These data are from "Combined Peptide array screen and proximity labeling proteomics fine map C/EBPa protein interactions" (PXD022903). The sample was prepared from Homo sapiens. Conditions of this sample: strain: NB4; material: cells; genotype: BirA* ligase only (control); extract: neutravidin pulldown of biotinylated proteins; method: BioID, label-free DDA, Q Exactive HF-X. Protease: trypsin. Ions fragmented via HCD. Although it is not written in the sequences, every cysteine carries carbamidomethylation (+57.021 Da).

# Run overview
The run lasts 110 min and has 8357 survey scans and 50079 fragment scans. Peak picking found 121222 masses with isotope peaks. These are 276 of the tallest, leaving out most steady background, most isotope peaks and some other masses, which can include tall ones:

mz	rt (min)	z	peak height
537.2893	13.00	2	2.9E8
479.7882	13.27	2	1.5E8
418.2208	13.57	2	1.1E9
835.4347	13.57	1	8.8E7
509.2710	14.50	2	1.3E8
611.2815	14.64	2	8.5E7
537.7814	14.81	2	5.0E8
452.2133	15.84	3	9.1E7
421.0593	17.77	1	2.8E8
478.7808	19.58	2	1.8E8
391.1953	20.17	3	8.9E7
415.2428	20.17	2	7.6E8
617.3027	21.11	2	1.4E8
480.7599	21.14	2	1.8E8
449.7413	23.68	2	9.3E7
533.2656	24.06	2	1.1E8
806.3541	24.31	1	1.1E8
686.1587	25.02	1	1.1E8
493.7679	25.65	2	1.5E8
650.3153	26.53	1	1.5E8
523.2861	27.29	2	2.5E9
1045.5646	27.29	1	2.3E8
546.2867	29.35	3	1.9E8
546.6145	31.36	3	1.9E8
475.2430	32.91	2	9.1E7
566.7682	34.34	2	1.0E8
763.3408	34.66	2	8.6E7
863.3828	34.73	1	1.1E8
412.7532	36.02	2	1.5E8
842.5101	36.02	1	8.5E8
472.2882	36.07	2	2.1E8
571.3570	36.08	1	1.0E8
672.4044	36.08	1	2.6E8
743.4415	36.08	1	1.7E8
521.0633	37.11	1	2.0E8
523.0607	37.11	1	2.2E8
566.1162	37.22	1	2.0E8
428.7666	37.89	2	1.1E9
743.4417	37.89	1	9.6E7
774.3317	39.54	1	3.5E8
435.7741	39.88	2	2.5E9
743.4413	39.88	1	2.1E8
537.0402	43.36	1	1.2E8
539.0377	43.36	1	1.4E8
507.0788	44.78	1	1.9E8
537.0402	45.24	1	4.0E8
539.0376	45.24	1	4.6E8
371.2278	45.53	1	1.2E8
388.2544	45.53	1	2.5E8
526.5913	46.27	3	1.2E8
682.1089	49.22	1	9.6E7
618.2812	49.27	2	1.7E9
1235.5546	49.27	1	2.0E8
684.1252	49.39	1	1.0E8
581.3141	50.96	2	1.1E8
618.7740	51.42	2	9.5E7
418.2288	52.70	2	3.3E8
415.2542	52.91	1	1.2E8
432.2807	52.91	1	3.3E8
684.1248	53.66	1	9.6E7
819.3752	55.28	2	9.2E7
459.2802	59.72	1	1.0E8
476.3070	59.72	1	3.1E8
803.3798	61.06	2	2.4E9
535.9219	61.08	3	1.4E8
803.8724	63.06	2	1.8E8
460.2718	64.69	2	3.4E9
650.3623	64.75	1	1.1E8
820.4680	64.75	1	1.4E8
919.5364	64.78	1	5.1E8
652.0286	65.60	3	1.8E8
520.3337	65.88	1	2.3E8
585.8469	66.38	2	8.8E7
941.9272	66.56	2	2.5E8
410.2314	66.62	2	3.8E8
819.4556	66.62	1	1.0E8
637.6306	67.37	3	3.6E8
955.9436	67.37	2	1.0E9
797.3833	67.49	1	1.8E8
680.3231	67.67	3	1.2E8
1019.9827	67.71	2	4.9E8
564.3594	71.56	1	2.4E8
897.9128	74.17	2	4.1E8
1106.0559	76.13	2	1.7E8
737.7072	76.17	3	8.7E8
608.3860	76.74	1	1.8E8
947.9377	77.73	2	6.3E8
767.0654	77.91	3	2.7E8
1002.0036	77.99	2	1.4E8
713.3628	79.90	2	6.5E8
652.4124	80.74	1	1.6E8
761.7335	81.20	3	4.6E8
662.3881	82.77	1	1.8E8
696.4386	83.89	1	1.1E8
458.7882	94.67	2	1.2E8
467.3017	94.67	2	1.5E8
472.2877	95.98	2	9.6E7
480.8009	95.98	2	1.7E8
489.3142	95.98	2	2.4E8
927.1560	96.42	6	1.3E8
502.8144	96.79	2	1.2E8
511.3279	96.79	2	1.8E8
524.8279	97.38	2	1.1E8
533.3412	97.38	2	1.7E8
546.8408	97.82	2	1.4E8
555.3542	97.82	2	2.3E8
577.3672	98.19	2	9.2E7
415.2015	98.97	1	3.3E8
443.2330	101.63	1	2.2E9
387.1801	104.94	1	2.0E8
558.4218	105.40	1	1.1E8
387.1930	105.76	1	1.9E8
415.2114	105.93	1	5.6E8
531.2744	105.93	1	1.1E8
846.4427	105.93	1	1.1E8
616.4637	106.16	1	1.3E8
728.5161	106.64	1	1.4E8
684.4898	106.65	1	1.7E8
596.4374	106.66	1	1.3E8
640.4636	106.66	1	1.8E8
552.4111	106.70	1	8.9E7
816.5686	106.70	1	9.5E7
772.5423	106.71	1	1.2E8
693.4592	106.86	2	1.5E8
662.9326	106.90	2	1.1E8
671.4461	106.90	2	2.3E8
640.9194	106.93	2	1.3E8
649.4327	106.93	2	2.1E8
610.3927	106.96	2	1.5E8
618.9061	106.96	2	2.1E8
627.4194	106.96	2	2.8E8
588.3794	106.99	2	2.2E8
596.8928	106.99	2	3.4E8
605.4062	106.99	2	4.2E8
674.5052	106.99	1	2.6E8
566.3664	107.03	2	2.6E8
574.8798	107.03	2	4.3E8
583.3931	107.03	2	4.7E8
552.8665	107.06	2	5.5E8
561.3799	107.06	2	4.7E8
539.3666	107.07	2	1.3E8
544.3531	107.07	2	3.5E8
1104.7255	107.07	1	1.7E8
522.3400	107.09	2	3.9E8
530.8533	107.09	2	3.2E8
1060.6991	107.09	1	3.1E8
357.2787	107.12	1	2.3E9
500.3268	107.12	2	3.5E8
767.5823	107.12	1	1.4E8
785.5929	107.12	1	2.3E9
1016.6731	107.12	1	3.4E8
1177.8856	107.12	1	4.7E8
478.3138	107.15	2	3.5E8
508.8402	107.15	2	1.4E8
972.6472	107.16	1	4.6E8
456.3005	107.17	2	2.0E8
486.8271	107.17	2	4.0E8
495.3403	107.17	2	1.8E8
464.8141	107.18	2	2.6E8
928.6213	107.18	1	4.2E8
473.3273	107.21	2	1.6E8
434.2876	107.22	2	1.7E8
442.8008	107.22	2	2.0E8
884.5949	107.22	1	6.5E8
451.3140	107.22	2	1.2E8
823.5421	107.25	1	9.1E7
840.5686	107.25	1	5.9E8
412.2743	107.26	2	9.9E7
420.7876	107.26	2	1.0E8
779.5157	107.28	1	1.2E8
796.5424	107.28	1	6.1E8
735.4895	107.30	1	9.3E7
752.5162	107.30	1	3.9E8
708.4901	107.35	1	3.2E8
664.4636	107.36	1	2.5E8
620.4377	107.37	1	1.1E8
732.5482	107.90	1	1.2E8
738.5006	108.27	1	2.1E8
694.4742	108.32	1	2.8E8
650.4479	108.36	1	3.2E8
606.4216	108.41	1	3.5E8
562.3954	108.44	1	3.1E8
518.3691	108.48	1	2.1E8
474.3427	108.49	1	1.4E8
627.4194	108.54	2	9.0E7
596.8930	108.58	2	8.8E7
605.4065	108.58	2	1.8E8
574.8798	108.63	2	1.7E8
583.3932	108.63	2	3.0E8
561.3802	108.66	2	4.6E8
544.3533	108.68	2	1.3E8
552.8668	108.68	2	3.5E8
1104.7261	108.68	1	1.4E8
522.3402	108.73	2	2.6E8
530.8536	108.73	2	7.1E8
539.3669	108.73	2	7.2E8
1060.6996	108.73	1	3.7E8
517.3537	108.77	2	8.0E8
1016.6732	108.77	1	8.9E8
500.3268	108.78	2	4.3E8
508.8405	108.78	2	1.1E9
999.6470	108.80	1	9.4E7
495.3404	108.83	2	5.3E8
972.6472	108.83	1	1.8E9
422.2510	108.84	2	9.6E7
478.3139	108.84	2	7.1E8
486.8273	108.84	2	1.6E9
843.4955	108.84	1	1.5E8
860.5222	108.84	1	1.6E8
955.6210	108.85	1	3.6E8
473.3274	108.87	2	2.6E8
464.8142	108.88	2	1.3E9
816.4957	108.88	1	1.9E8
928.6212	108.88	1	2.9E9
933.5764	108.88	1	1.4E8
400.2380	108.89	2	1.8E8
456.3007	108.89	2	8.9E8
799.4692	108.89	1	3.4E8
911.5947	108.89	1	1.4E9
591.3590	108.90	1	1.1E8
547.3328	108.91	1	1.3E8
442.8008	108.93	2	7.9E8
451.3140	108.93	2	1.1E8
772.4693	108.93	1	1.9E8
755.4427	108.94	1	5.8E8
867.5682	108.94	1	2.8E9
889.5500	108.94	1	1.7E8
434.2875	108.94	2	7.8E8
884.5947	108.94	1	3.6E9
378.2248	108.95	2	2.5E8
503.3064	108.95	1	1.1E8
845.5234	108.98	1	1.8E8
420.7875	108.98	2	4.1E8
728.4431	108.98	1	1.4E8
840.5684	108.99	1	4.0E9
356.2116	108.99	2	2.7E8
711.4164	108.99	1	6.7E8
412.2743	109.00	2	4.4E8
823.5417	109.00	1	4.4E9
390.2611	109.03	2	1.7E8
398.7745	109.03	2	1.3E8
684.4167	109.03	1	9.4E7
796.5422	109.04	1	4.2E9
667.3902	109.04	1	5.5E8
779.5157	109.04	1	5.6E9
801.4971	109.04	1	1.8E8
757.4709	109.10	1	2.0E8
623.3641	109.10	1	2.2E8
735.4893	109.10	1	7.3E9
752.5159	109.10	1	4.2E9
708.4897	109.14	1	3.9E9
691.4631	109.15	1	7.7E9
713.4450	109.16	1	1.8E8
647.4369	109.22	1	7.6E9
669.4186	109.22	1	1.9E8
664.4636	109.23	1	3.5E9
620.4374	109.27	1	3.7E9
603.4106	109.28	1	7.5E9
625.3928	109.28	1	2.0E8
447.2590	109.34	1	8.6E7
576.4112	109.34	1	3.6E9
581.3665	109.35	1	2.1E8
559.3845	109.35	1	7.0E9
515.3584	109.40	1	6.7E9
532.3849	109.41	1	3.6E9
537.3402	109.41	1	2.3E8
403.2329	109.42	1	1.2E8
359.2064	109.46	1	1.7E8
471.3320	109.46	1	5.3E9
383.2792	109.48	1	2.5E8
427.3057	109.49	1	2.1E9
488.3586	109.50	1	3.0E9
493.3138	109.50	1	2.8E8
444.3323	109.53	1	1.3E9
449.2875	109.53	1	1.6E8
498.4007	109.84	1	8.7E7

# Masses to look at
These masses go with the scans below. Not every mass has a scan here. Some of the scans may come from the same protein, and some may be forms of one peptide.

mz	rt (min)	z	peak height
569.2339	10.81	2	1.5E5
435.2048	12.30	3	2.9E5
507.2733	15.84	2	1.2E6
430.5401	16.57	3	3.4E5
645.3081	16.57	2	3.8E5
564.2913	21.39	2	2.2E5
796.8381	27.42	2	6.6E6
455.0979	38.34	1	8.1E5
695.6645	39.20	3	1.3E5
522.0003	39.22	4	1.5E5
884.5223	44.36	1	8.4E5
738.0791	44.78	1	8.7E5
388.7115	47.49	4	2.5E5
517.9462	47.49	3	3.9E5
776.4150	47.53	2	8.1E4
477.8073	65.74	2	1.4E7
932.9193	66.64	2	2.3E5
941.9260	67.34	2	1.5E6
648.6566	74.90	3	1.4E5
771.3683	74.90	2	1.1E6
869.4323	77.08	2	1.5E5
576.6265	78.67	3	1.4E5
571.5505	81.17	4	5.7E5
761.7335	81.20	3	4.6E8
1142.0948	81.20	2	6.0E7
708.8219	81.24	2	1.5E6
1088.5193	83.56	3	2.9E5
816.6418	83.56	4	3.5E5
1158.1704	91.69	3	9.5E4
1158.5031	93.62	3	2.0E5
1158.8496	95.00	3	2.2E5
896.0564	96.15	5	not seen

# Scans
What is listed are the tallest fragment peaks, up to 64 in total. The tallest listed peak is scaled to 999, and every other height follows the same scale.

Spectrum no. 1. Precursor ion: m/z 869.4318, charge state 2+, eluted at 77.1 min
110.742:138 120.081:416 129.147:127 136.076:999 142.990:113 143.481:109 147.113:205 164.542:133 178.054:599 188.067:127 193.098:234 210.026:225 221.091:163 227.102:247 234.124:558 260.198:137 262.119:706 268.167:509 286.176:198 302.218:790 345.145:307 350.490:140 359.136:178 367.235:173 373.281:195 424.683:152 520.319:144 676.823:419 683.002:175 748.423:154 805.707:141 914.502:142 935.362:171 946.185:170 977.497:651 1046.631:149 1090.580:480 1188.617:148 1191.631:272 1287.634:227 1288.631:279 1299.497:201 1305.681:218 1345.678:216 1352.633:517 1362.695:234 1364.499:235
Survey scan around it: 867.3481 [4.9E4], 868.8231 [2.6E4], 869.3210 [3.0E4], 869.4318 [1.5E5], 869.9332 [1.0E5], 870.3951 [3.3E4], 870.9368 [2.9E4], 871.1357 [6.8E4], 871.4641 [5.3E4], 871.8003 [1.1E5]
Interpreted peaks: 120.081 = Imm-F, 147.113 = y1, 234.124 = a2, 260.198 = y2, 262.119 = b2, 359.136 = b3-NH3, 373.281 = y3, 520.319 = y4, 748.423 = y6, 977.497 = y8, 1090.580 = y9, 1191.631 = y10, 1305.681 = y11, 1345.678 = y12-NH3, 1362.695 = y12
What it could be: {"NFNGNTLDNDIM[+15.9949]LIK": "99%"}

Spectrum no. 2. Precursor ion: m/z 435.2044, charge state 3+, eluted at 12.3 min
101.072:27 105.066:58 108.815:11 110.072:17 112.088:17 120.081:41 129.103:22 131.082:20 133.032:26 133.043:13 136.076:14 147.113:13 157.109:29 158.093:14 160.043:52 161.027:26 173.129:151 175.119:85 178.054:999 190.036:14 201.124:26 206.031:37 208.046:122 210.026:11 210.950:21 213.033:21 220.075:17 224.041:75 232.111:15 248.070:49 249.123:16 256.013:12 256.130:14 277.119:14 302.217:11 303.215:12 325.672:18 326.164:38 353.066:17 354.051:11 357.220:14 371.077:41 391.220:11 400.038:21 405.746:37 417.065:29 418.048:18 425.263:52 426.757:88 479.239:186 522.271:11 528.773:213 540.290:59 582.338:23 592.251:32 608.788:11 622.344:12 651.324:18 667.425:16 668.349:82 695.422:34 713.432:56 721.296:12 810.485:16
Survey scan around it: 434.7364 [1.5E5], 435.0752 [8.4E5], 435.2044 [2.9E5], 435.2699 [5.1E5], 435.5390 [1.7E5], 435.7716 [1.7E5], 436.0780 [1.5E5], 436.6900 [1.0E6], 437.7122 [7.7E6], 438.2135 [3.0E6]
Interpreted peaks: 112.088 = Imm-R-NH3, 133.043 = Imm-C(cam), 157.109 = y1-H2O, 158.093 = y1-NH3, 175.119 = y1, 220.075 = a2, 248.070 = b2, 479.239 = y9(2+), 528.773 = y10(2+), 608.788 = y11(2+), 622.344 = y6-NH3
What it could be: {"SCVSACGPRPGR": "85%", "other": "15%"}

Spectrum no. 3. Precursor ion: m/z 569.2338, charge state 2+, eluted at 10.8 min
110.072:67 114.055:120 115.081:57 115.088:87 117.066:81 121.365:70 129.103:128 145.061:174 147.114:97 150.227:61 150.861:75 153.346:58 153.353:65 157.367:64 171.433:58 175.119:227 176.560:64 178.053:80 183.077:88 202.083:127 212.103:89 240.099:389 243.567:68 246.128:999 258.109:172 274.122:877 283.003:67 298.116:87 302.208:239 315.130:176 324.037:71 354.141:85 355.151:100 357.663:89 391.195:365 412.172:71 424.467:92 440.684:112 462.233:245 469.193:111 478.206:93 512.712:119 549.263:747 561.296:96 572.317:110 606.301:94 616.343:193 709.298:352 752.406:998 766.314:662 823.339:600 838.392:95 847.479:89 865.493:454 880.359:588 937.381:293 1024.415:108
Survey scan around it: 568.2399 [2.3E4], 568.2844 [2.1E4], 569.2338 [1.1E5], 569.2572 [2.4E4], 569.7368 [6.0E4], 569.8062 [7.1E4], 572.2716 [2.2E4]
Interpreted peaks: 114.055 = b1, 117.066 = internal-SG-CO, 145.061 = internal-SG, 175.119 = y1, 183.077 = b2-H2O, 202.083 = internal-SGG, 240.099 = b3-H2O, 258.109 = b3, 315.130 = b4, 354.141 = b5-H2O, 355.151 = y6(2+), 391.195 = y3, 412.172 = y8(2+), 440.684 = y9(2+), 462.233 = y4, 469.193 = y10(2+), 512.712 = y11(2+), 549.263 = y5, 709.298 = y6, 766.314 = y7, 823.339 = y8, 880.359 = y9, 937.381 = y10, 1024.415 = y11
What it could be: {"[+42.0106]-ASGGGGCSASER": "99%"}

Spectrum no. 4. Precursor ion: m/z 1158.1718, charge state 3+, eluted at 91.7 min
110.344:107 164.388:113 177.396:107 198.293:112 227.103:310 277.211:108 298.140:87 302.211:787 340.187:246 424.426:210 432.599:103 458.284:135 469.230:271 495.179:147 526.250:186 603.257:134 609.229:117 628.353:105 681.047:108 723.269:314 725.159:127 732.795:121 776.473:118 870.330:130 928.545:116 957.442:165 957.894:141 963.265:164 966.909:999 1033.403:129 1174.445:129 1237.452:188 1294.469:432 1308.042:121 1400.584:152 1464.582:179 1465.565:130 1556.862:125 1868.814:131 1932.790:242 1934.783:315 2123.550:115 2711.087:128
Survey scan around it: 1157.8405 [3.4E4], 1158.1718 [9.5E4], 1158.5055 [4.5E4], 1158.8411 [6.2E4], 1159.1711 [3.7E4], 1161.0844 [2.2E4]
Interpreted peaks: 227.103 = internal-PE, 340.187 = internal-PEL, 469.230 = internal-PELE, 495.179 = y3, 526.250 = internal-PELEG, 603.257 = b6, 609.229 = y4, 723.269 = y5, 732.795 = y12(2+), 870.330 = y6, 957.442 = b10-H2O, 957.894 = y16-H2O(2+), 966.909 = y16(2+), 1033.403 = y7, 1237.452 = y9, 1294.469 = y10, 1400.584 = y12-CH4SO, 1464.582 = y12, 1868.814 = y16-CH4SO, 1932.790 = y16
What it could be: {"SMQQGAATTVYCAAVPELEGLGGM[+15.9949]YFNNCCR via the M+1 peak": "90%"}

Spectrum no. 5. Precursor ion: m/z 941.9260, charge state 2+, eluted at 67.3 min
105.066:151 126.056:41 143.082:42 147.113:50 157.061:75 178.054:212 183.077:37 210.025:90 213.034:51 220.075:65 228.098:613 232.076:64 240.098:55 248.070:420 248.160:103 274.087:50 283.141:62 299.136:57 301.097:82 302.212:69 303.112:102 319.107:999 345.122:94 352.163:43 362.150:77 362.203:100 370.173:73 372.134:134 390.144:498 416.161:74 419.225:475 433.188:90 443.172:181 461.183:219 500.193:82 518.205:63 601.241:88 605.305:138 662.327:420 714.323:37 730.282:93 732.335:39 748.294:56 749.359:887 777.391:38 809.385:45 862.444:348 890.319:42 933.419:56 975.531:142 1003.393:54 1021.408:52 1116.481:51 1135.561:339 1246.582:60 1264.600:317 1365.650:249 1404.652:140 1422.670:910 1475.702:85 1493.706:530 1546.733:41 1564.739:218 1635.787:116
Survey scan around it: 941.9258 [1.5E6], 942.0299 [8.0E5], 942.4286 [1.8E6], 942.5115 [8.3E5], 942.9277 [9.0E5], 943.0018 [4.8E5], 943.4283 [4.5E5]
Interpreted peaks: 143.082 = internal-AA, 147.113 = y1, 220.075 = a2, 232.076 = internal-CA, 248.070 = b2, 248.160 = y2, 301.097 = b3-H2O, 303.112 = internal-CAA, 319.107 = b3, 362.150 = a4, 362.203 = y3, 372.134 = b4-H2O, 390.144 = b4, 419.225 = y4, 433.188 = a5, 443.172 = b5-H2O, 461.183 = b5, 500.193 = b6-H2O, 518.205 = b6, 601.241 = b7-H2O, 605.305 = y5, 662.327 = y6, 730.282 = b8-H2O, 732.335 = y7-NH3, 748.294 = b8, 749.359 = y7, 809.385 = y16-H2O(2+), 862.444 = y8, 890.319 = b9-H2O, 933.419 = prec-NH3(2+), 975.531 = y9, 1003.393 = b10-H2O, 1021.408 = b10, 1116.481 = b11-H2O, 1135.561 = y10, 1246.582 = y11-H2O, 1264.600 = y11, 1365.650 = y12, 1404.652 = y13-H2O, 1422.670 = y13, 1475.702 = y14-H2O, 1493.706 = y14, 1546.733 = y15-H2O, 1564.739 = y15, 1635.787 = y16
What it could be: {"SCAAAGTECLISGWGNTK": "99%"}

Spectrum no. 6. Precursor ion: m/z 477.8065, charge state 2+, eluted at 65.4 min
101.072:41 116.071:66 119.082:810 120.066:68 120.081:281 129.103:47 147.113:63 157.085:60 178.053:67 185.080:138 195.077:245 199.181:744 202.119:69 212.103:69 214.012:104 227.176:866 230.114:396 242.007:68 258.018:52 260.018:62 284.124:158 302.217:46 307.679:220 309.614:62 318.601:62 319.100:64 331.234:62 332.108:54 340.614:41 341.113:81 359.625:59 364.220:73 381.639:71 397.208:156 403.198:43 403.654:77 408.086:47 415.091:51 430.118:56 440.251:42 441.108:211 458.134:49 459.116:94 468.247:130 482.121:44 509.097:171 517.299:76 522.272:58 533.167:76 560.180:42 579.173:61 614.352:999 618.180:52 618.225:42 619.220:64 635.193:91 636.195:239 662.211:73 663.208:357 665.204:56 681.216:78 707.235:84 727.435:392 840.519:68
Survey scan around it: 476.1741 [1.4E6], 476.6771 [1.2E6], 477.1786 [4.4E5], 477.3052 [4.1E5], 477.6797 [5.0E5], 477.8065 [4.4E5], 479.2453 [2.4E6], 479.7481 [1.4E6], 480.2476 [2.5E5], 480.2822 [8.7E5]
Interpreted peaks: none
What it could be: no peptide assigned

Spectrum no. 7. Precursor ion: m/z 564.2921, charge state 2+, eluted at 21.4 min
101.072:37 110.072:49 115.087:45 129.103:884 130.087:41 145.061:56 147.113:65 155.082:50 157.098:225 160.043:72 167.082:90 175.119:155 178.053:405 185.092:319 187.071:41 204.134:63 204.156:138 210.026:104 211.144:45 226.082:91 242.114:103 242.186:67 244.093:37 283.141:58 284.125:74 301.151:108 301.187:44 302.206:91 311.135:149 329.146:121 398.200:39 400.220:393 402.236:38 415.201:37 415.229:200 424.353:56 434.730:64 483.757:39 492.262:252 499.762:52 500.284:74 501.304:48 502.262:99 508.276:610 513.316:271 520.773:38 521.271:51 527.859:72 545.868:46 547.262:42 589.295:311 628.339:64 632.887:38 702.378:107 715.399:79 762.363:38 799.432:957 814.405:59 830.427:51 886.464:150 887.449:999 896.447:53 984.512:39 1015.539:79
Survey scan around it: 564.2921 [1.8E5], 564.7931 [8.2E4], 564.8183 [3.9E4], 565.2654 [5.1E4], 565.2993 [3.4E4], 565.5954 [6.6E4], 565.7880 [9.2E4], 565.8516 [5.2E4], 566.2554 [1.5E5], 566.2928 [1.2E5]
Interpreted peaks: 129.103 = y1-H2O, 130.087 = y1-NH3, 145.061 = b2, 147.113 = y1, 204.134 = y2, 242.114 = b3, 301.151 = y3-NH3, 311.135 = b4-H2O, 329.146 = b4, 398.200 = y4-NH3, 400.220 = y8(2+), 415.229 = y4, 434.730 = y9-H2O(2+), 492.262 = y10(2+), 502.262 = y5, 520.773 = y11(2+), 521.271 = b6-H2O, 589.295 = y6, 702.378 = y7, 799.432 = y8, 886.464 = y9
What it could be: {"SGPSPLSSPNGK": "90%"}

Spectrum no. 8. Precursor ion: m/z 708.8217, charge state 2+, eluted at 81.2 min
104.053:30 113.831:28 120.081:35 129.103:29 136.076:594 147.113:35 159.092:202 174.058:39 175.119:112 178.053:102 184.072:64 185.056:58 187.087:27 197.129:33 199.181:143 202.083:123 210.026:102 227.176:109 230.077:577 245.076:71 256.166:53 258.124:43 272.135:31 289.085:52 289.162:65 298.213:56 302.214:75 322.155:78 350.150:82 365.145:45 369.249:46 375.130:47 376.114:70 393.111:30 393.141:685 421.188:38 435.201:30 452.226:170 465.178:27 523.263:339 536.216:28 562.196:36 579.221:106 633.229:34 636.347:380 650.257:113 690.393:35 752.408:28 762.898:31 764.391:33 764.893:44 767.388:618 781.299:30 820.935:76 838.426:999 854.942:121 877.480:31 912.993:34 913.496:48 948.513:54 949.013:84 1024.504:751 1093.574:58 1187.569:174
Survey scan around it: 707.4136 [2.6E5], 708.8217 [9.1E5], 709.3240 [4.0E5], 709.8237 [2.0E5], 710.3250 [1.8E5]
Interpreted peaks: 104.053 = Imm-M, 136.076 = Imm-Y, 159.092 = Imm-W, 175.119 = y1, 202.083 = a2, 230.077 = b2, 258.124 = internal-WA, 272.135 = y2-NH3, 289.162 = y2, 322.155 = internal-YW-CO, 350.150 = internal-YW, 365.145 = a3, 375.130 = b3-H2O, 376.114 = b3-NH3, 393.141 = b3, 421.188 = internal-YWA, 435.201 = y3-NH3, 452.226 = y3, 465.178 = internal-DYW, 523.263 = y4, 536.216 = internal-DYWA, 562.196 = b4-NH3, 579.221 = b4, 633.229 = b5-NH3, 636.347 = y5, 650.257 = b5, 767.388 = y6, 781.299 = b6, 838.426 = y7, 1024.504 = y8, 1187.569 = y9
What it could be: {"NDYWAMLAYNR": "99%"}

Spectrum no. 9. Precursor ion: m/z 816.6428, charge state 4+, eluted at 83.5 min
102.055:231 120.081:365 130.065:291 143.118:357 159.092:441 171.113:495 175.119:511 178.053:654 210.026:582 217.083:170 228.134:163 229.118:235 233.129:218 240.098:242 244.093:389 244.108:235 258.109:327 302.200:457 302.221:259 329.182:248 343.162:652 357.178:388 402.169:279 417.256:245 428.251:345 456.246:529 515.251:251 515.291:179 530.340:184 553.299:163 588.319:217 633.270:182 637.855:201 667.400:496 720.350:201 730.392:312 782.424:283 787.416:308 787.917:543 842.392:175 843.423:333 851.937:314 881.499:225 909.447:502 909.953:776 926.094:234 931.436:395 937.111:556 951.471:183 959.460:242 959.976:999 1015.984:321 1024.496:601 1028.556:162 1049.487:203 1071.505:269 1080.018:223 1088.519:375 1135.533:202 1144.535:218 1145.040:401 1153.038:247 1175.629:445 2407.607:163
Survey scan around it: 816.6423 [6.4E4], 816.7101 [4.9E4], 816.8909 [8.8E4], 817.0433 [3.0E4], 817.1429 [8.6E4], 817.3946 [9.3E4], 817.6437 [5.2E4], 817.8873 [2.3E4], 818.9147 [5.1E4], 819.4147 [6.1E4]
Interpreted peaks: 102.055 = Imm-E, 120.081 = Imm-F, 143.118 = a2, 159.092 = Imm-W, 171.113 = b2, 175.119 = y1, 217.083 = internal-TD, 228.134 = b3, 229.118 = internal-DL, 240.098 = internal-EQ-H2O, 244.093 = internal-EN, 244.108 = internal-GW, 258.109 = internal-EQ, 343.162 = b4, 357.178 = internal-AGDL, 417.256 = y3, 428.251 = a5, 456.246 = b5, 530.340 = y4, 553.299 = b6, 588.319 = y9(2+), 633.270 = internal-PYGWE, 637.855 = y10(2+), 667.400 = y5, 730.392 = y12(2+), 782.424 = y6, 787.416 = y13(2+), 787.917 = y13(2+) isotope, 843.423 = y14-NH3(2+), 851.937 = y14(2+), 881.499 = y7, 909.447 = y15(2+), 909.953 = y15(2+) isotope, 951.471 = y16-NH3(2+), 959.460 = b9, 959.976 = y16(2+), 1015.984 = y17-NH3(2+), 1024.496 = y17(2+), 1028.556 = y8, 1080.018 = y18-NH3(2+), 1088.519 = prec(3+), 1144.535 = y19-NH3(2+), 1145.040 = y19-NH3(2+) isotope, 1153.038 = y19(2+), 1175.629 = y9
What it could be: {"VAGDLPYGWEQETDENGQVFFVDHINKR": "99%"}

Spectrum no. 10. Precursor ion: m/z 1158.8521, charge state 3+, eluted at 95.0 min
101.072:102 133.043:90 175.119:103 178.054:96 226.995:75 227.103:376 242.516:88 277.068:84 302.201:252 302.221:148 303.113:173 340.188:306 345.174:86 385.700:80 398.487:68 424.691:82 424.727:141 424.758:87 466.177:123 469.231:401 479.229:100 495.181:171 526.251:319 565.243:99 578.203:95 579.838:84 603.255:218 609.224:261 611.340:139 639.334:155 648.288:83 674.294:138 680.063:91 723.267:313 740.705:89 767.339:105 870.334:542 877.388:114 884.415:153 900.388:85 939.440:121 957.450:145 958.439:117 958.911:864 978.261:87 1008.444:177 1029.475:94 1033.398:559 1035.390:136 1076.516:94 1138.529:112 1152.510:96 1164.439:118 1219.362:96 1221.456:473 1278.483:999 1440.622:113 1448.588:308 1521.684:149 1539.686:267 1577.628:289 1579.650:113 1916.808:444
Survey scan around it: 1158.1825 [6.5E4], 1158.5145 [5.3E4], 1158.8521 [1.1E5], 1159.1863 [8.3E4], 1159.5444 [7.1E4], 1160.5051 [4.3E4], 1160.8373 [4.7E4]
Interpreted peaks: 101.072 = Imm-Q, 133.043 = Imm-C(cam), 175.119 = y1, 303.113 = internal-CAA, 345.174 = internal-AATT, 466.177 = internal-YCAA, 495.181 = y3, 603.255 = b6, 609.224 = y4, 674.294 = b7, 723.267 = y5, 870.334 = y6, 957.450 = b10-H2O, 958.439 = b10-NH3, 1033.398 = y7, 1138.529 = b11, 1164.439 = y8, 1221.456 = y9, 1278.483 = y10, 1440.622 = b14, 1448.588 = y12, 1521.684 = b15-H2O, 1539.686 = b15, 1577.628 = y13
What it could be: {"SMQQGAATTVYCAAVP[+15.9949]ELEGLGGMYFNNCCR via the M+3 peak": "65%", "SM[+15.9949]QQGAATTVYCAAVPELEGLGGMYFNNCCR via the M+3 peak": "25%"}

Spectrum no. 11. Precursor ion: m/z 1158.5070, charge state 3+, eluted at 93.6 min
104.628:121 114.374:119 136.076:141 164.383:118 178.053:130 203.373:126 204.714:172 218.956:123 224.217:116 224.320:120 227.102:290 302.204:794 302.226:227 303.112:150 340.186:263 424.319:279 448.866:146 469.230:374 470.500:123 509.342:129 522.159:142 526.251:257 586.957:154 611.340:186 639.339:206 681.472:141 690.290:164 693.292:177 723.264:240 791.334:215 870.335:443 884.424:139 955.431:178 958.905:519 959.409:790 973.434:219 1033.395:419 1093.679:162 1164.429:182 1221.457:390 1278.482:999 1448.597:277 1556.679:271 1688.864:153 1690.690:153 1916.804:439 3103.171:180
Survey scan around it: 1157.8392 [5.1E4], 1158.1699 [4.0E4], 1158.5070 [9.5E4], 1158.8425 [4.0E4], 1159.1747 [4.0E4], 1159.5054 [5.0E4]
Interpreted peaks: 136.076 = Imm-Y, 227.102 = internal-PE, 303.112 = internal-CAA, 340.186 = internal-PEL, 469.230 = internal-PELE, 526.251 = internal-PELEG, 690.290 = b7, 723.264 = y5, 791.334 = b8, 870.335 = y6, 958.905 = y16(2+), 959.409 = y16(2+) isotope, 973.434 = b10-H2O, 1033.395 = y7, 1164.429 = y8, 1221.457 = y9, 1278.482 = y10, 1448.597 = y12, 1690.690 = y14, 1916.804 = y16
What it could be: {"SM[+15.9949]QQGAATTVYCAAVPELEGLGGMYFNNCCR via the M+2 peak": "90%"}

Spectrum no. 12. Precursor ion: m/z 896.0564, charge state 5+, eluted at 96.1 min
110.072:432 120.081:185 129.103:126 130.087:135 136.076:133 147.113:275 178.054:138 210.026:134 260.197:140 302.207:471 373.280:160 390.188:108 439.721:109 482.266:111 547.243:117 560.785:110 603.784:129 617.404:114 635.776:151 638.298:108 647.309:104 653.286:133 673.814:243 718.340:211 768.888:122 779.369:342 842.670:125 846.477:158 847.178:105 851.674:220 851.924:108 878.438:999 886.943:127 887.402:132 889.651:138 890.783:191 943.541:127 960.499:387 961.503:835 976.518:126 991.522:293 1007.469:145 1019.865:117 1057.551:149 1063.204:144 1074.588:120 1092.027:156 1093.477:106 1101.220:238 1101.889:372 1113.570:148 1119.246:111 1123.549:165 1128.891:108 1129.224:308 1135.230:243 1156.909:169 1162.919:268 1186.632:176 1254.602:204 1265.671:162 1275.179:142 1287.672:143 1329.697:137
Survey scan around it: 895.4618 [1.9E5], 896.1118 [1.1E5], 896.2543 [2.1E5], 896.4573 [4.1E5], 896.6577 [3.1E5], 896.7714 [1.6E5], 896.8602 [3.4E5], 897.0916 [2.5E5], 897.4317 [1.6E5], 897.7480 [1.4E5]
Interpreted peaks: 110.072 = Imm-H, 120.081 = Imm-F, 129.103 = y1-H2O, 130.087 = y1-NH3, 147.113 = y1, 260.197 = y2, 373.280 = y3, 390.188 = b7(2+), 439.721 = b8(2+), 560.785 = b10(2+), 617.404 = y5, 647.309 = b6-NH3, 779.369 = b7, 846.477 = y7, 878.438 = b8, 961.503 = y8, 991.522 = b9, 1063.204 = b29(3+), 1074.588 = y9, 1101.220 = b30(3+)
What it could be: {"LGEHNIDVLEGNEQFINAAKIITHPNFN[+0.9840]GNTLDNDIMLIK": "40%", "LGEHNIDVLEGN[+0.9840]EQFINAAKIITHPNFNGNTLDNDIMLIK": "10%", "LGEHNIDVLEGNEQFIN[+0.9840]AAKIITHPNFNGNTLDNDIMLIK": "10%", "LGEHNIDVLEGNEQFINAAKIITHPN[+0.9840]FNGNTLDNDIMLIK": "10%", "other": "30%"}

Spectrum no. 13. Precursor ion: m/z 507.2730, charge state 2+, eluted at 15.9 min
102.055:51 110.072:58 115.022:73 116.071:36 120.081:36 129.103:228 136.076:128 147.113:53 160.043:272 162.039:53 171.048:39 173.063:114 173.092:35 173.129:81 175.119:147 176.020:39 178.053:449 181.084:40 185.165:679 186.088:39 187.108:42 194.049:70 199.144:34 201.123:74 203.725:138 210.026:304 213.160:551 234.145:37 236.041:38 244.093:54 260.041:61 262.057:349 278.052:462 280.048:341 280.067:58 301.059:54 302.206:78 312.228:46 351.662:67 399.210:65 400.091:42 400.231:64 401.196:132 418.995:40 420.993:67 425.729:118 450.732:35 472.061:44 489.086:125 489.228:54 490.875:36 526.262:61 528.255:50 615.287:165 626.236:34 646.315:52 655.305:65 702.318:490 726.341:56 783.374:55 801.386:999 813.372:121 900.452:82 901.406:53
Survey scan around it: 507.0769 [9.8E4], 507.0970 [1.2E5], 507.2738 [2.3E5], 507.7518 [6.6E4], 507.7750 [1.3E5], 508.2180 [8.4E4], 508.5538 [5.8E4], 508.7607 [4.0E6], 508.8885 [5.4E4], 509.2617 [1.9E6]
Interpreted peaks: 102.055 = Imm-E, 110.072 = Imm-H, 175.119 = y1, 185.165 = a2, 187.108 = internal-VS, 199.144 = internal-VV, 213.160 = b2, 312.228 = b3, 351.662 = y6(2+), 399.210 = y3, 401.196 = y7(2+), 450.732 = y8(2+), 528.255 = y4, 615.287 = y5, 702.318 = y6, 783.374 = y7-H2O, 801.386 = y7, 900.452 = y8
What it could be: {"IVVSSESHR": "99%"}

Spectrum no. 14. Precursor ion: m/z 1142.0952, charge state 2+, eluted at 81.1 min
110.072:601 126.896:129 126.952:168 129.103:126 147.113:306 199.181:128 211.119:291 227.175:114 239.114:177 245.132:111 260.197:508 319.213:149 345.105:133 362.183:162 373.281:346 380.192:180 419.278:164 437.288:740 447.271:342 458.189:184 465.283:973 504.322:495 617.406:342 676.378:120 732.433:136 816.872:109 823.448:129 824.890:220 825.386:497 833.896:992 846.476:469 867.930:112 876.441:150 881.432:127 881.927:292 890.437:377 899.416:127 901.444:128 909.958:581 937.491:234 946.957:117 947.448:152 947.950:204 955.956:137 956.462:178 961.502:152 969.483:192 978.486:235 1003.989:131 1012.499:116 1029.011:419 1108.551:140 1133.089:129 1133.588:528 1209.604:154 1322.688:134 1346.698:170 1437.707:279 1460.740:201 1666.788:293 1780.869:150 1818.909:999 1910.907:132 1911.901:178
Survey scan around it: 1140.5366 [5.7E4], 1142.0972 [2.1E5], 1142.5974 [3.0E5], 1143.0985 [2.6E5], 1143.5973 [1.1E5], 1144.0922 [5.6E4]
Relative to scan 1, the neutral mass is about 545.33 Da heavier. The peaks in common include that scan's y1, y2 and y3.
Interpreted peaks: 110.072 = Imm-H, 129.103 = y1-H2O, 147.113 = y1, 199.181 = a2, 211.119 = internal-TH-CO, 227.175 = b2, 239.114 = internal-TH, 245.132 = internal-IM, 260.197 = y2, 345.105 = internal-DND, 373.281 = y3, 437.288 = a4, 447.271 = b4-H2O, 458.189 = internal-LDND, 465.283 = b4, 504.322 = y4, 617.406 = y5, 676.378 = b6, 732.433 = y6, 823.448 = b7, 824.890 = b15-H2O(2+), 825.386 = b15-NH3(2+), 833.896 = b15(2+), 846.476 = y7, 881.432 = b16-H2O(2+), 881.927 = b16-NH3(2+), 890.437 = b16(2+), 901.444 = y16-NH3(2+), 909.958 = y16(2+), 937.491 = b8, 946.957 = b17-H2O(2+), 947.448 = b17-NH3(2+), 947.950 = b17-NH3(2+) isotope, 955.956 = b17(2+), 956.462 = b17(2+) isotope, 961.502 = y8, 969.483 = y17-H2O(2+), 978.486 = y17(2+), 1003.989 = b18-NH3(2+), 1012.499 = b18(2+), 1029.011 = y18(2+), 1108.551 = b10, 1133.089 = prec-H2O(2+), 1133.588 = prec-NH3(2+), 1209.604 = b11, 1322.688 = b12, 1346.698 = y12, 1437.707 = b13, 1460.740 = y13, 1666.788 = b15, 1818.909 = y16, 1910.907 = b17, 1911.901 = b17 isotope
What it could be: {"IITHPNFNGNTLDNDIMLIK": "99%"}

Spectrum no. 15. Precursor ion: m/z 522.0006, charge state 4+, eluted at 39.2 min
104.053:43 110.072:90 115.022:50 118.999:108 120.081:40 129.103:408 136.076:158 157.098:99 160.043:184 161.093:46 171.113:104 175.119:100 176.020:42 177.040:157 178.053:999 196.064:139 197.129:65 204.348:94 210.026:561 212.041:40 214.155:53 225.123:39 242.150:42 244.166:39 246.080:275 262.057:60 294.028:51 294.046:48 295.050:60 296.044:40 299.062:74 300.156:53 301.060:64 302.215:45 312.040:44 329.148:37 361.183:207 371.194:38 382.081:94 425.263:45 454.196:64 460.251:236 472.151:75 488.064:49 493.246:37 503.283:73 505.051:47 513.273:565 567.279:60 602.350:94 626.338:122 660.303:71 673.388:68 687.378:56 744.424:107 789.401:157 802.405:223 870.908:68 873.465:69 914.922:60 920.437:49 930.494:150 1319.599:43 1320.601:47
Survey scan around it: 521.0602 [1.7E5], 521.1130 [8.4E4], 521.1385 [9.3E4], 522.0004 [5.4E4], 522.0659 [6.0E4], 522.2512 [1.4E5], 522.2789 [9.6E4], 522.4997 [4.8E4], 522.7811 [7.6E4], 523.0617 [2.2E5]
Interpreted peaks: 104.053 = Imm-M, 110.072 = Imm-H, 129.103 = a2, 136.076 = Imm-Y, 157.098 = b2, 175.119 = y1, 425.263 = y3, 626.338 = y5, 660.303 = y11(2+), 789.401 = y6, 870.908 = y15(2+), 920.437 = y7, 1319.599 = y11, 1320.601 = y11 isotope
What it could be: {"GVTSNAVHPGNMMYSNIHR": "90%"}
Further peaks fit a co-eluting peptide: QLDNIVGER (2+), giving 242.150 = b2, 361.183 = y3, 460.251 = y4, 687.378 = y6, 802.405 = y7

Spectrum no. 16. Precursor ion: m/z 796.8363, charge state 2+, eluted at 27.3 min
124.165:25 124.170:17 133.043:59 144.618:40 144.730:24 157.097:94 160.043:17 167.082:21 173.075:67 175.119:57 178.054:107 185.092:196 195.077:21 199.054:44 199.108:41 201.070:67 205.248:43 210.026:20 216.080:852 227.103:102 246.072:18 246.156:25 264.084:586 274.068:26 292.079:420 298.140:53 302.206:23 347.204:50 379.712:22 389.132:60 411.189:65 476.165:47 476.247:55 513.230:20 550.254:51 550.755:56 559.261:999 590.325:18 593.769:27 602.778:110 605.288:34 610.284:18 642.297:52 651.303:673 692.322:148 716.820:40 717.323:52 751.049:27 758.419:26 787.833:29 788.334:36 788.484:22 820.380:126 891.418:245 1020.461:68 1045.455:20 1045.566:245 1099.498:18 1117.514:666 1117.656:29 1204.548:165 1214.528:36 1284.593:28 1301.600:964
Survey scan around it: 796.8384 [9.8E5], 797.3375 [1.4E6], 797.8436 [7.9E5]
Interpreted peaks: 133.043 = a1, 157.097 = internal-PS-CO, 167.082 = internal-PS-H2O, 175.119 = y1, 185.092 = internal-PS, 199.108 = internal-PE-CO, 227.103 = internal-PE, 246.156 = y2, 264.084 = a2, 274.068 = b2-H2O, 292.079 = b2, 298.140 = internal-PEA, 347.204 = y3, 389.132 = b3, 411.189 = internal-PSPE, 476.165 = b4, 476.247 = y4, 513.230 = internal-PEAQS, 550.254 = y10-H2O(2+), 550.755 = y10-H2O(2+) isotope, 559.261 = y10(2+), 593.769 = y11-H2O(2+), 602.778 = y11(2+), 605.288 = y5, 610.284 = internal-PSPEAQ, 642.297 = y12-H2O(2+), 651.303 = y12(2+), 692.322 = y6, 716.820 = y13(2+), 717.323 = y13(2+) isotope, 787.833 = prec-H2O(2+), 788.334 = prec-H2O(2+) isotope, 820.380 = y7, 891.418 = y8, 1020.461 = y9, 1099.498 = y10-H2O, 1117.514 = y10, 1204.548 = y11, 1301.600 = y12
What it could be: {"CMPSPEAQSEETAR": "99%"}

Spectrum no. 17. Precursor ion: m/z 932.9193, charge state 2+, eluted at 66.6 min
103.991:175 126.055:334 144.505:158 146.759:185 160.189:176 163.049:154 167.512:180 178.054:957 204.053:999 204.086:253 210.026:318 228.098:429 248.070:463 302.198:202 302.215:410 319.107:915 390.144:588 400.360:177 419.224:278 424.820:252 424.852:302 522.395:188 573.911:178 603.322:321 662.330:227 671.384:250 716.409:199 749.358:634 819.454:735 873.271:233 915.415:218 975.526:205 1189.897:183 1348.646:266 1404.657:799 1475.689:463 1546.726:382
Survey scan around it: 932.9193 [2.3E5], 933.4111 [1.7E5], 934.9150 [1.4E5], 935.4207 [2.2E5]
Interpreted peaks: 248.070 = b2, 319.107 = b3, 390.144 = b4, 419.224 = y4, 662.330 = y6, 749.358 = y7, 975.526 = y9, 1404.657 = y13, 1475.689 = y14, 1546.726 = y15
What it could be: {"SCAAAGT[-18.0106]ECLISGWGNTK": "20%", "SCAAAGTE[-18.0106]CLISGWGNTK": "20%", "other": "60%"}

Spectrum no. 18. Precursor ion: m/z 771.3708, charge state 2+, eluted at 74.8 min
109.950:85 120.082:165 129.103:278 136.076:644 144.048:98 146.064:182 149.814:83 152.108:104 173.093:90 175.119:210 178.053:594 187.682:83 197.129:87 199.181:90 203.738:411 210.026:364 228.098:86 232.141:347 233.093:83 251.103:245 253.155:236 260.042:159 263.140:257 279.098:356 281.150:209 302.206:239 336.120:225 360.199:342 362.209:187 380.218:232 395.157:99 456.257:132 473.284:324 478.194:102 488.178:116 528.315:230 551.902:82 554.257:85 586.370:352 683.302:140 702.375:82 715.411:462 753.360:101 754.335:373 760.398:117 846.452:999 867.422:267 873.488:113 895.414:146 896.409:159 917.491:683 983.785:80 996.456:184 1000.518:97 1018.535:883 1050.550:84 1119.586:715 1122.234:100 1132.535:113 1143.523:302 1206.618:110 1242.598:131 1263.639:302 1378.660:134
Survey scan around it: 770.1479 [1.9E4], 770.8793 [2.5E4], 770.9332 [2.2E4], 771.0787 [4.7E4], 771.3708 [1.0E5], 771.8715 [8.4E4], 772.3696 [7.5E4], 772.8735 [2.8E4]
Interpreted peaks: 136.076 = Imm-Y, 173.093 = internal-TA, 175.119 = y1, 232.141 = y2, 251.103 = a2, 279.098 = b2, 336.120 = b3, 360.199 = y3, 456.257 = y4-NH3, 473.284 = y4, 586.370 = y5, 715.411 = y6, 846.452 = y7, 917.491 = y8, 1000.518 = y9-H2O, 1018.535 = y9, 1119.586 = y10, 1206.618 = y11, 1263.639 = y12, 1378.660 = y13
What it could be: {"YDGSTTAMEILQGR": "99%"}

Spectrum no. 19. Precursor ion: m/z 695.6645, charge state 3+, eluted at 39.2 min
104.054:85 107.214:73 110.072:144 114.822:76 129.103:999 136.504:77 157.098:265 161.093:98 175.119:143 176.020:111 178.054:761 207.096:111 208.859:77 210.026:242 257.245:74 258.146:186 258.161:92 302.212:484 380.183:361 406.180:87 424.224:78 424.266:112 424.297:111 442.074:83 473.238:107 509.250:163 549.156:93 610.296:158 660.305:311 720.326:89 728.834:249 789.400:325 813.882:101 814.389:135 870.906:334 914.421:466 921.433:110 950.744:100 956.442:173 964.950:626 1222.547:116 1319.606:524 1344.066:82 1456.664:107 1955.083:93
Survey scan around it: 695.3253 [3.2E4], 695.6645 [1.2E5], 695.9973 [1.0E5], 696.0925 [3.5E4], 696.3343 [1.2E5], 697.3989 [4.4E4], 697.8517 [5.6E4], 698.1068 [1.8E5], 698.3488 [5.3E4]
Same neutral mass as scan 15, at another charge and at about the same time. Recurring here: scan 15's b2, y1, y6, y11, y11(2+) and y15(2+).
Interpreted peaks: 104.054 = Imm-M, 110.072 = Imm-H, 129.103 = a2, 157.098 = b2, 175.119 = y1, 258.146 = b3, 509.250 = b11-NH3(2+), 660.305 = y11(2+), 720.326 = y12-NH3(2+), 728.834 = y12(2+), 789.400 = y6, 813.882 = y14(2+), 814.389 = y14(2+) isotope, 870.906 = y15(2+), 914.421 = y16(2+), 956.442 = y17-NH3(2+), 964.950 = y17(2+), 1222.547 = y10, 1319.606 = y11, 1456.664 = y12
What it could be: {"GVTSNAVHPGNMMYSNIHR": "99%"}

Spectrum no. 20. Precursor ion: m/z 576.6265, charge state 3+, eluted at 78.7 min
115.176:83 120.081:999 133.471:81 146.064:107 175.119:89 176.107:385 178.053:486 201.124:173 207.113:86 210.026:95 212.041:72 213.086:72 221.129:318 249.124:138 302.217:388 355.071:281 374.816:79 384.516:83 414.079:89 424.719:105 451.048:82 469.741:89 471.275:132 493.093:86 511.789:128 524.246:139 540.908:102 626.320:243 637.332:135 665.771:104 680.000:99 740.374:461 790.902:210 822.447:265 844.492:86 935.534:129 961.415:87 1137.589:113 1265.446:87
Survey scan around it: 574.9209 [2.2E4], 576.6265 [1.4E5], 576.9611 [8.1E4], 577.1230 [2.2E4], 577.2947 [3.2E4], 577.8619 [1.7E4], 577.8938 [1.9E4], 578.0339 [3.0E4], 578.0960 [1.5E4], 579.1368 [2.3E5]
Interpreted peaks: 120.081 = Imm-F, 175.119 = y1, 201.124 = internal-SL, 221.129 = a2, 249.124 = b2, 511.789 = y9(2+), 524.246 = y4, 626.320 = y11(2+), 637.332 = y5, 740.374 = y13(2+), 790.902 = y14(2+), 822.447 = y7, 935.534 = y8, 1137.589 = y10
What it could be: {"FTDINDSLGKLDFSR": "99%"}

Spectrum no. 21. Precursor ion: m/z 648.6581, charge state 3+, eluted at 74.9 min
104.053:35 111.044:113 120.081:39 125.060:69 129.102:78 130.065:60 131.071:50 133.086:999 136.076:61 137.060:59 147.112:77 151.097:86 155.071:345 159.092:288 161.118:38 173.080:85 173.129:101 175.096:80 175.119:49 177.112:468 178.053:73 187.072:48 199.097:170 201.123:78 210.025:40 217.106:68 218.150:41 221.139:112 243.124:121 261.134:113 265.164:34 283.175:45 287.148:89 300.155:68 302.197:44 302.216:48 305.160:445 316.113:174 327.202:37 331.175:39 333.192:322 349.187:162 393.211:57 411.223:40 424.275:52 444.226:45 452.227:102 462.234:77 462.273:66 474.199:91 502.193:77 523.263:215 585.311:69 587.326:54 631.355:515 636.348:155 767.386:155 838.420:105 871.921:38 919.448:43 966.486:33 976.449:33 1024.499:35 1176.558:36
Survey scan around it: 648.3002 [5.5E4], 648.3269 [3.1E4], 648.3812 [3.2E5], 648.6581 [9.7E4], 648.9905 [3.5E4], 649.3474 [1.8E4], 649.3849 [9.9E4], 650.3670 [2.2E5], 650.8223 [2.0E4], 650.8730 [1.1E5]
Interpreted peaks: 104.053 = Imm-M, 136.076 = Imm-Y, 159.092 = Imm-W, 173.129 = a2, 175.119 = y1, 201.123 = b2, 452.227 = y3, 523.263 = y4, 636.348 = y5, 767.386 = y6, 838.420 = y7, 871.921 = y14(2+), 919.448 = b8, 1024.499 = y8, 1176.558 = b10
What it could be: {"LSPTKNDYWAMLAYNR via the M+1 peak": "99%"}

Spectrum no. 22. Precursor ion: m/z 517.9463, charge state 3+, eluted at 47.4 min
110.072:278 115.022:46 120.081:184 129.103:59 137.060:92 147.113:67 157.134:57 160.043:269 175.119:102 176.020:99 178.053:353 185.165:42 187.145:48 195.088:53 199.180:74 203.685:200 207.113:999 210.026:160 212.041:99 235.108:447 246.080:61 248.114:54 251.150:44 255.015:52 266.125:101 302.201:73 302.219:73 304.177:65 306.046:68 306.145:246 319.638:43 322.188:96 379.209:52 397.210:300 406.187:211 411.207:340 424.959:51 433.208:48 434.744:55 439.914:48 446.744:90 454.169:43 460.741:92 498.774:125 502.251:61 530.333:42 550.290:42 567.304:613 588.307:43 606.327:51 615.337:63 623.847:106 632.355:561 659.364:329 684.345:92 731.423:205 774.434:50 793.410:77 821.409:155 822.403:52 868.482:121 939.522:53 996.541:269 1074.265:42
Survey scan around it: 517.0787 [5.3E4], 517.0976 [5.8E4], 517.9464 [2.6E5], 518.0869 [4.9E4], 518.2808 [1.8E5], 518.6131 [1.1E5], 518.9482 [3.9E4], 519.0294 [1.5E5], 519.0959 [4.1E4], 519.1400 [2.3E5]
Interpreted peaks: 110.072 = Imm-H, 120.081 = Imm-F, 175.119 = y1, 195.088 = internal-HG, 207.113 = a2, 235.108 = b2, 251.150 = internal-LH, 266.125 = internal-HGA, 306.145 = b3, 322.188 = internal-ALH, 379.209 = internal-ALHG, 406.187 = y3, 411.207 = b8(2+), 434.744 = y7(2+), 439.914 = y12(3+), 460.741 = b9(2+), 498.774 = y9(2+), 567.304 = y10(2+), 623.847 = y11(2+), 632.355 = y5, 659.364 = y12(2+), 684.345 = b7, 731.423 = y6, 793.410 = a8, 821.409 = b8, 868.482 = y7, 939.522 = y8, 996.541 = y9
What it could be: {"SFALHGAHVILACR": "99%"}

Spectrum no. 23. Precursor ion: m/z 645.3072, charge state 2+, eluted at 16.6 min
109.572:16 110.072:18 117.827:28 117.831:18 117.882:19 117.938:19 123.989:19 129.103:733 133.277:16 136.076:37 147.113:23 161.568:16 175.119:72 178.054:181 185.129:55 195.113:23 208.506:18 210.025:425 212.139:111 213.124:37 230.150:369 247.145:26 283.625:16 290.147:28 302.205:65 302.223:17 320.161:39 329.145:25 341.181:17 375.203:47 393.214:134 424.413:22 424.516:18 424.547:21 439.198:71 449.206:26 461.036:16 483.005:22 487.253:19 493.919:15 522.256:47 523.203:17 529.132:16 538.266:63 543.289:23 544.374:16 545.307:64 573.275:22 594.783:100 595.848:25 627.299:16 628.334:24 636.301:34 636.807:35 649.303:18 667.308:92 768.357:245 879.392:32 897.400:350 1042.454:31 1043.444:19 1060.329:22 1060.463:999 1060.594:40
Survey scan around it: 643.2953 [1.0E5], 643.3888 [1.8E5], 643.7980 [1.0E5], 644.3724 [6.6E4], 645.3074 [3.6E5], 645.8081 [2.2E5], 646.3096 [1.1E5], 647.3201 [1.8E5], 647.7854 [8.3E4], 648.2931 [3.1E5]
Interpreted peaks: 136.076 = Imm-Y, 175.119 = y1, 212.139 = b2-H2O, 213.124 = b2-NH3, 230.150 = b2, 375.203 = b3-H2O, 393.214 = b3, 439.198 = y3, 449.206 = y7(2+), 522.256 = b4, 523.203 = internal-YETE, 538.266 = y4, 594.783 = y9(2+), 636.301 = prec-H2O(2+), 636.807 = prec-H2O(2+) isotope, 649.303 = y5-H2O, 667.308 = y5, 768.357 = y6, 879.392 = y7-H2O, 897.400 = y7, 1042.454 = y8-H2O, 1043.444 = y8-NH3, 1060.463 = y8
What it could be: {"TKYETEVTM[+31.9898]R": "90%"}

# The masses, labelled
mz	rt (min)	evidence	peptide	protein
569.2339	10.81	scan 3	[+42.0106]-ASGGGGCSASER	SNX1
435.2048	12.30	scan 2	SCVSACGPRPGR	-
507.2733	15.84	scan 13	IVVSSESHR	WWOX
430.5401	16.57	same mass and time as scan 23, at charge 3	TKYETEVTM[+31.9898]R	-
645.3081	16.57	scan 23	TKYETEVTM[+31.9898]R	-
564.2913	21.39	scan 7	SGPSPLSSPNGK	ANKRD17
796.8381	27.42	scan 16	CMPSPEAQSEETAR	WWOX
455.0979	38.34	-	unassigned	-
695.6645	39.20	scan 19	GVTSNAVHPGNMMYSNIHR	WWOX
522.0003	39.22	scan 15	GVTSNAVHPGNMMYSNIHR	WWOX
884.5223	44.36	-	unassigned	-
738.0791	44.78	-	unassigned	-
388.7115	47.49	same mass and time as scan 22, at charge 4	SFALHGAHVILACR	WWOX
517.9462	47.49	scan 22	SFALHGAHVILACR	WWOX
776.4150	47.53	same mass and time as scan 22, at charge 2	SFALHGAHVILACR	WWOX
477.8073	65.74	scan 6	unassigned	-
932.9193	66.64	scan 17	SCAAAGT[-18.0106]ECLISGWGNTK (only a guess)	Trypsin (P00761) of Sus scrofa, a contaminant, if the peptide is right
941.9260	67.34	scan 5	SCAAAGTECLISGWGNTK	Trypsin (P00761) of Sus scrofa, a contaminant
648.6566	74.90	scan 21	LSPTKNDYWAMLAYNR via the M+1 peak	WWOX
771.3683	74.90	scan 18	YDGSTTAMEILQGR	WWOX
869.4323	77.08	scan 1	NFNGNTLDNDIM[+15.9949]LIK	Trypsin (P00761) of Sus scrofa, a contaminant
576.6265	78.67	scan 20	FTDINDSLGKLDFSR	WWOX
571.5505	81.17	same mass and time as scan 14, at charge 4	IITHPNFNGNTLDNDIMLIK	Trypsin (P00761) of Sus scrofa, a contaminant
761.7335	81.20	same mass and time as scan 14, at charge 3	IITHPNFNGNTLDNDIMLIK	Trypsin (P00761) of Sus scrofa, a contaminant
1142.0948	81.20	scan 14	IITHPNFNGNTLDNDIMLIK	Trypsin (P00761) of Sus scrofa, a contaminant
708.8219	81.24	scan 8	NDYWAMLAYNR	WWOX
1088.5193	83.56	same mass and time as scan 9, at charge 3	VAGDLPYGWEQETDENGQVFFVDHINKR	WWOX
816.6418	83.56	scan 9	VAGDLPYGWEQETDENGQVFFVDHINKR	WWOX
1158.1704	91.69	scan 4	SMQQGAATTVYCAAVPELEGLGGM[+15.9949]YFNNCCR via the M+1 peak	WWOX
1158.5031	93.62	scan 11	SM[+15.9949]QQGAATTVYCAAVPELEGLGGMYFNNCCR via the M+2 peak	WWOX
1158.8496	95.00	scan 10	SMQQGAATTVYCAAVP[+15.9949]ELEGLGGMYFNNCCR via the M+3 peak (site uncertain)	WWOX
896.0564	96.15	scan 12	LGEHNIDVLEGNEQFINAAKIITHPNFN[+0.9840]GNTLDNDIMLIK (only a guess)	Trypsin (P00761) of Sus scrofa, a contaminant, if the peptide is right

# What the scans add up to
- Scans 1, 5 and 14: 3 peptides of Trypsin (P00761, Sus scrofa), a common contaminant. These scans cover residues 78-97 and 116-133 of its 231 residues. Scans 12 and 17 may belong here too.
- Scans 4, 8, 9, 10, 11, 13, 15, 16, 18, 19, 20, 21 and 22: 10 peptides of WW domain-containing oxidoreductase (WWOX, Q9NZC7). These scans cover residues 55-82, 107-120, 143-156, 256-295, 315-333 and 351-395 of its 414 residues.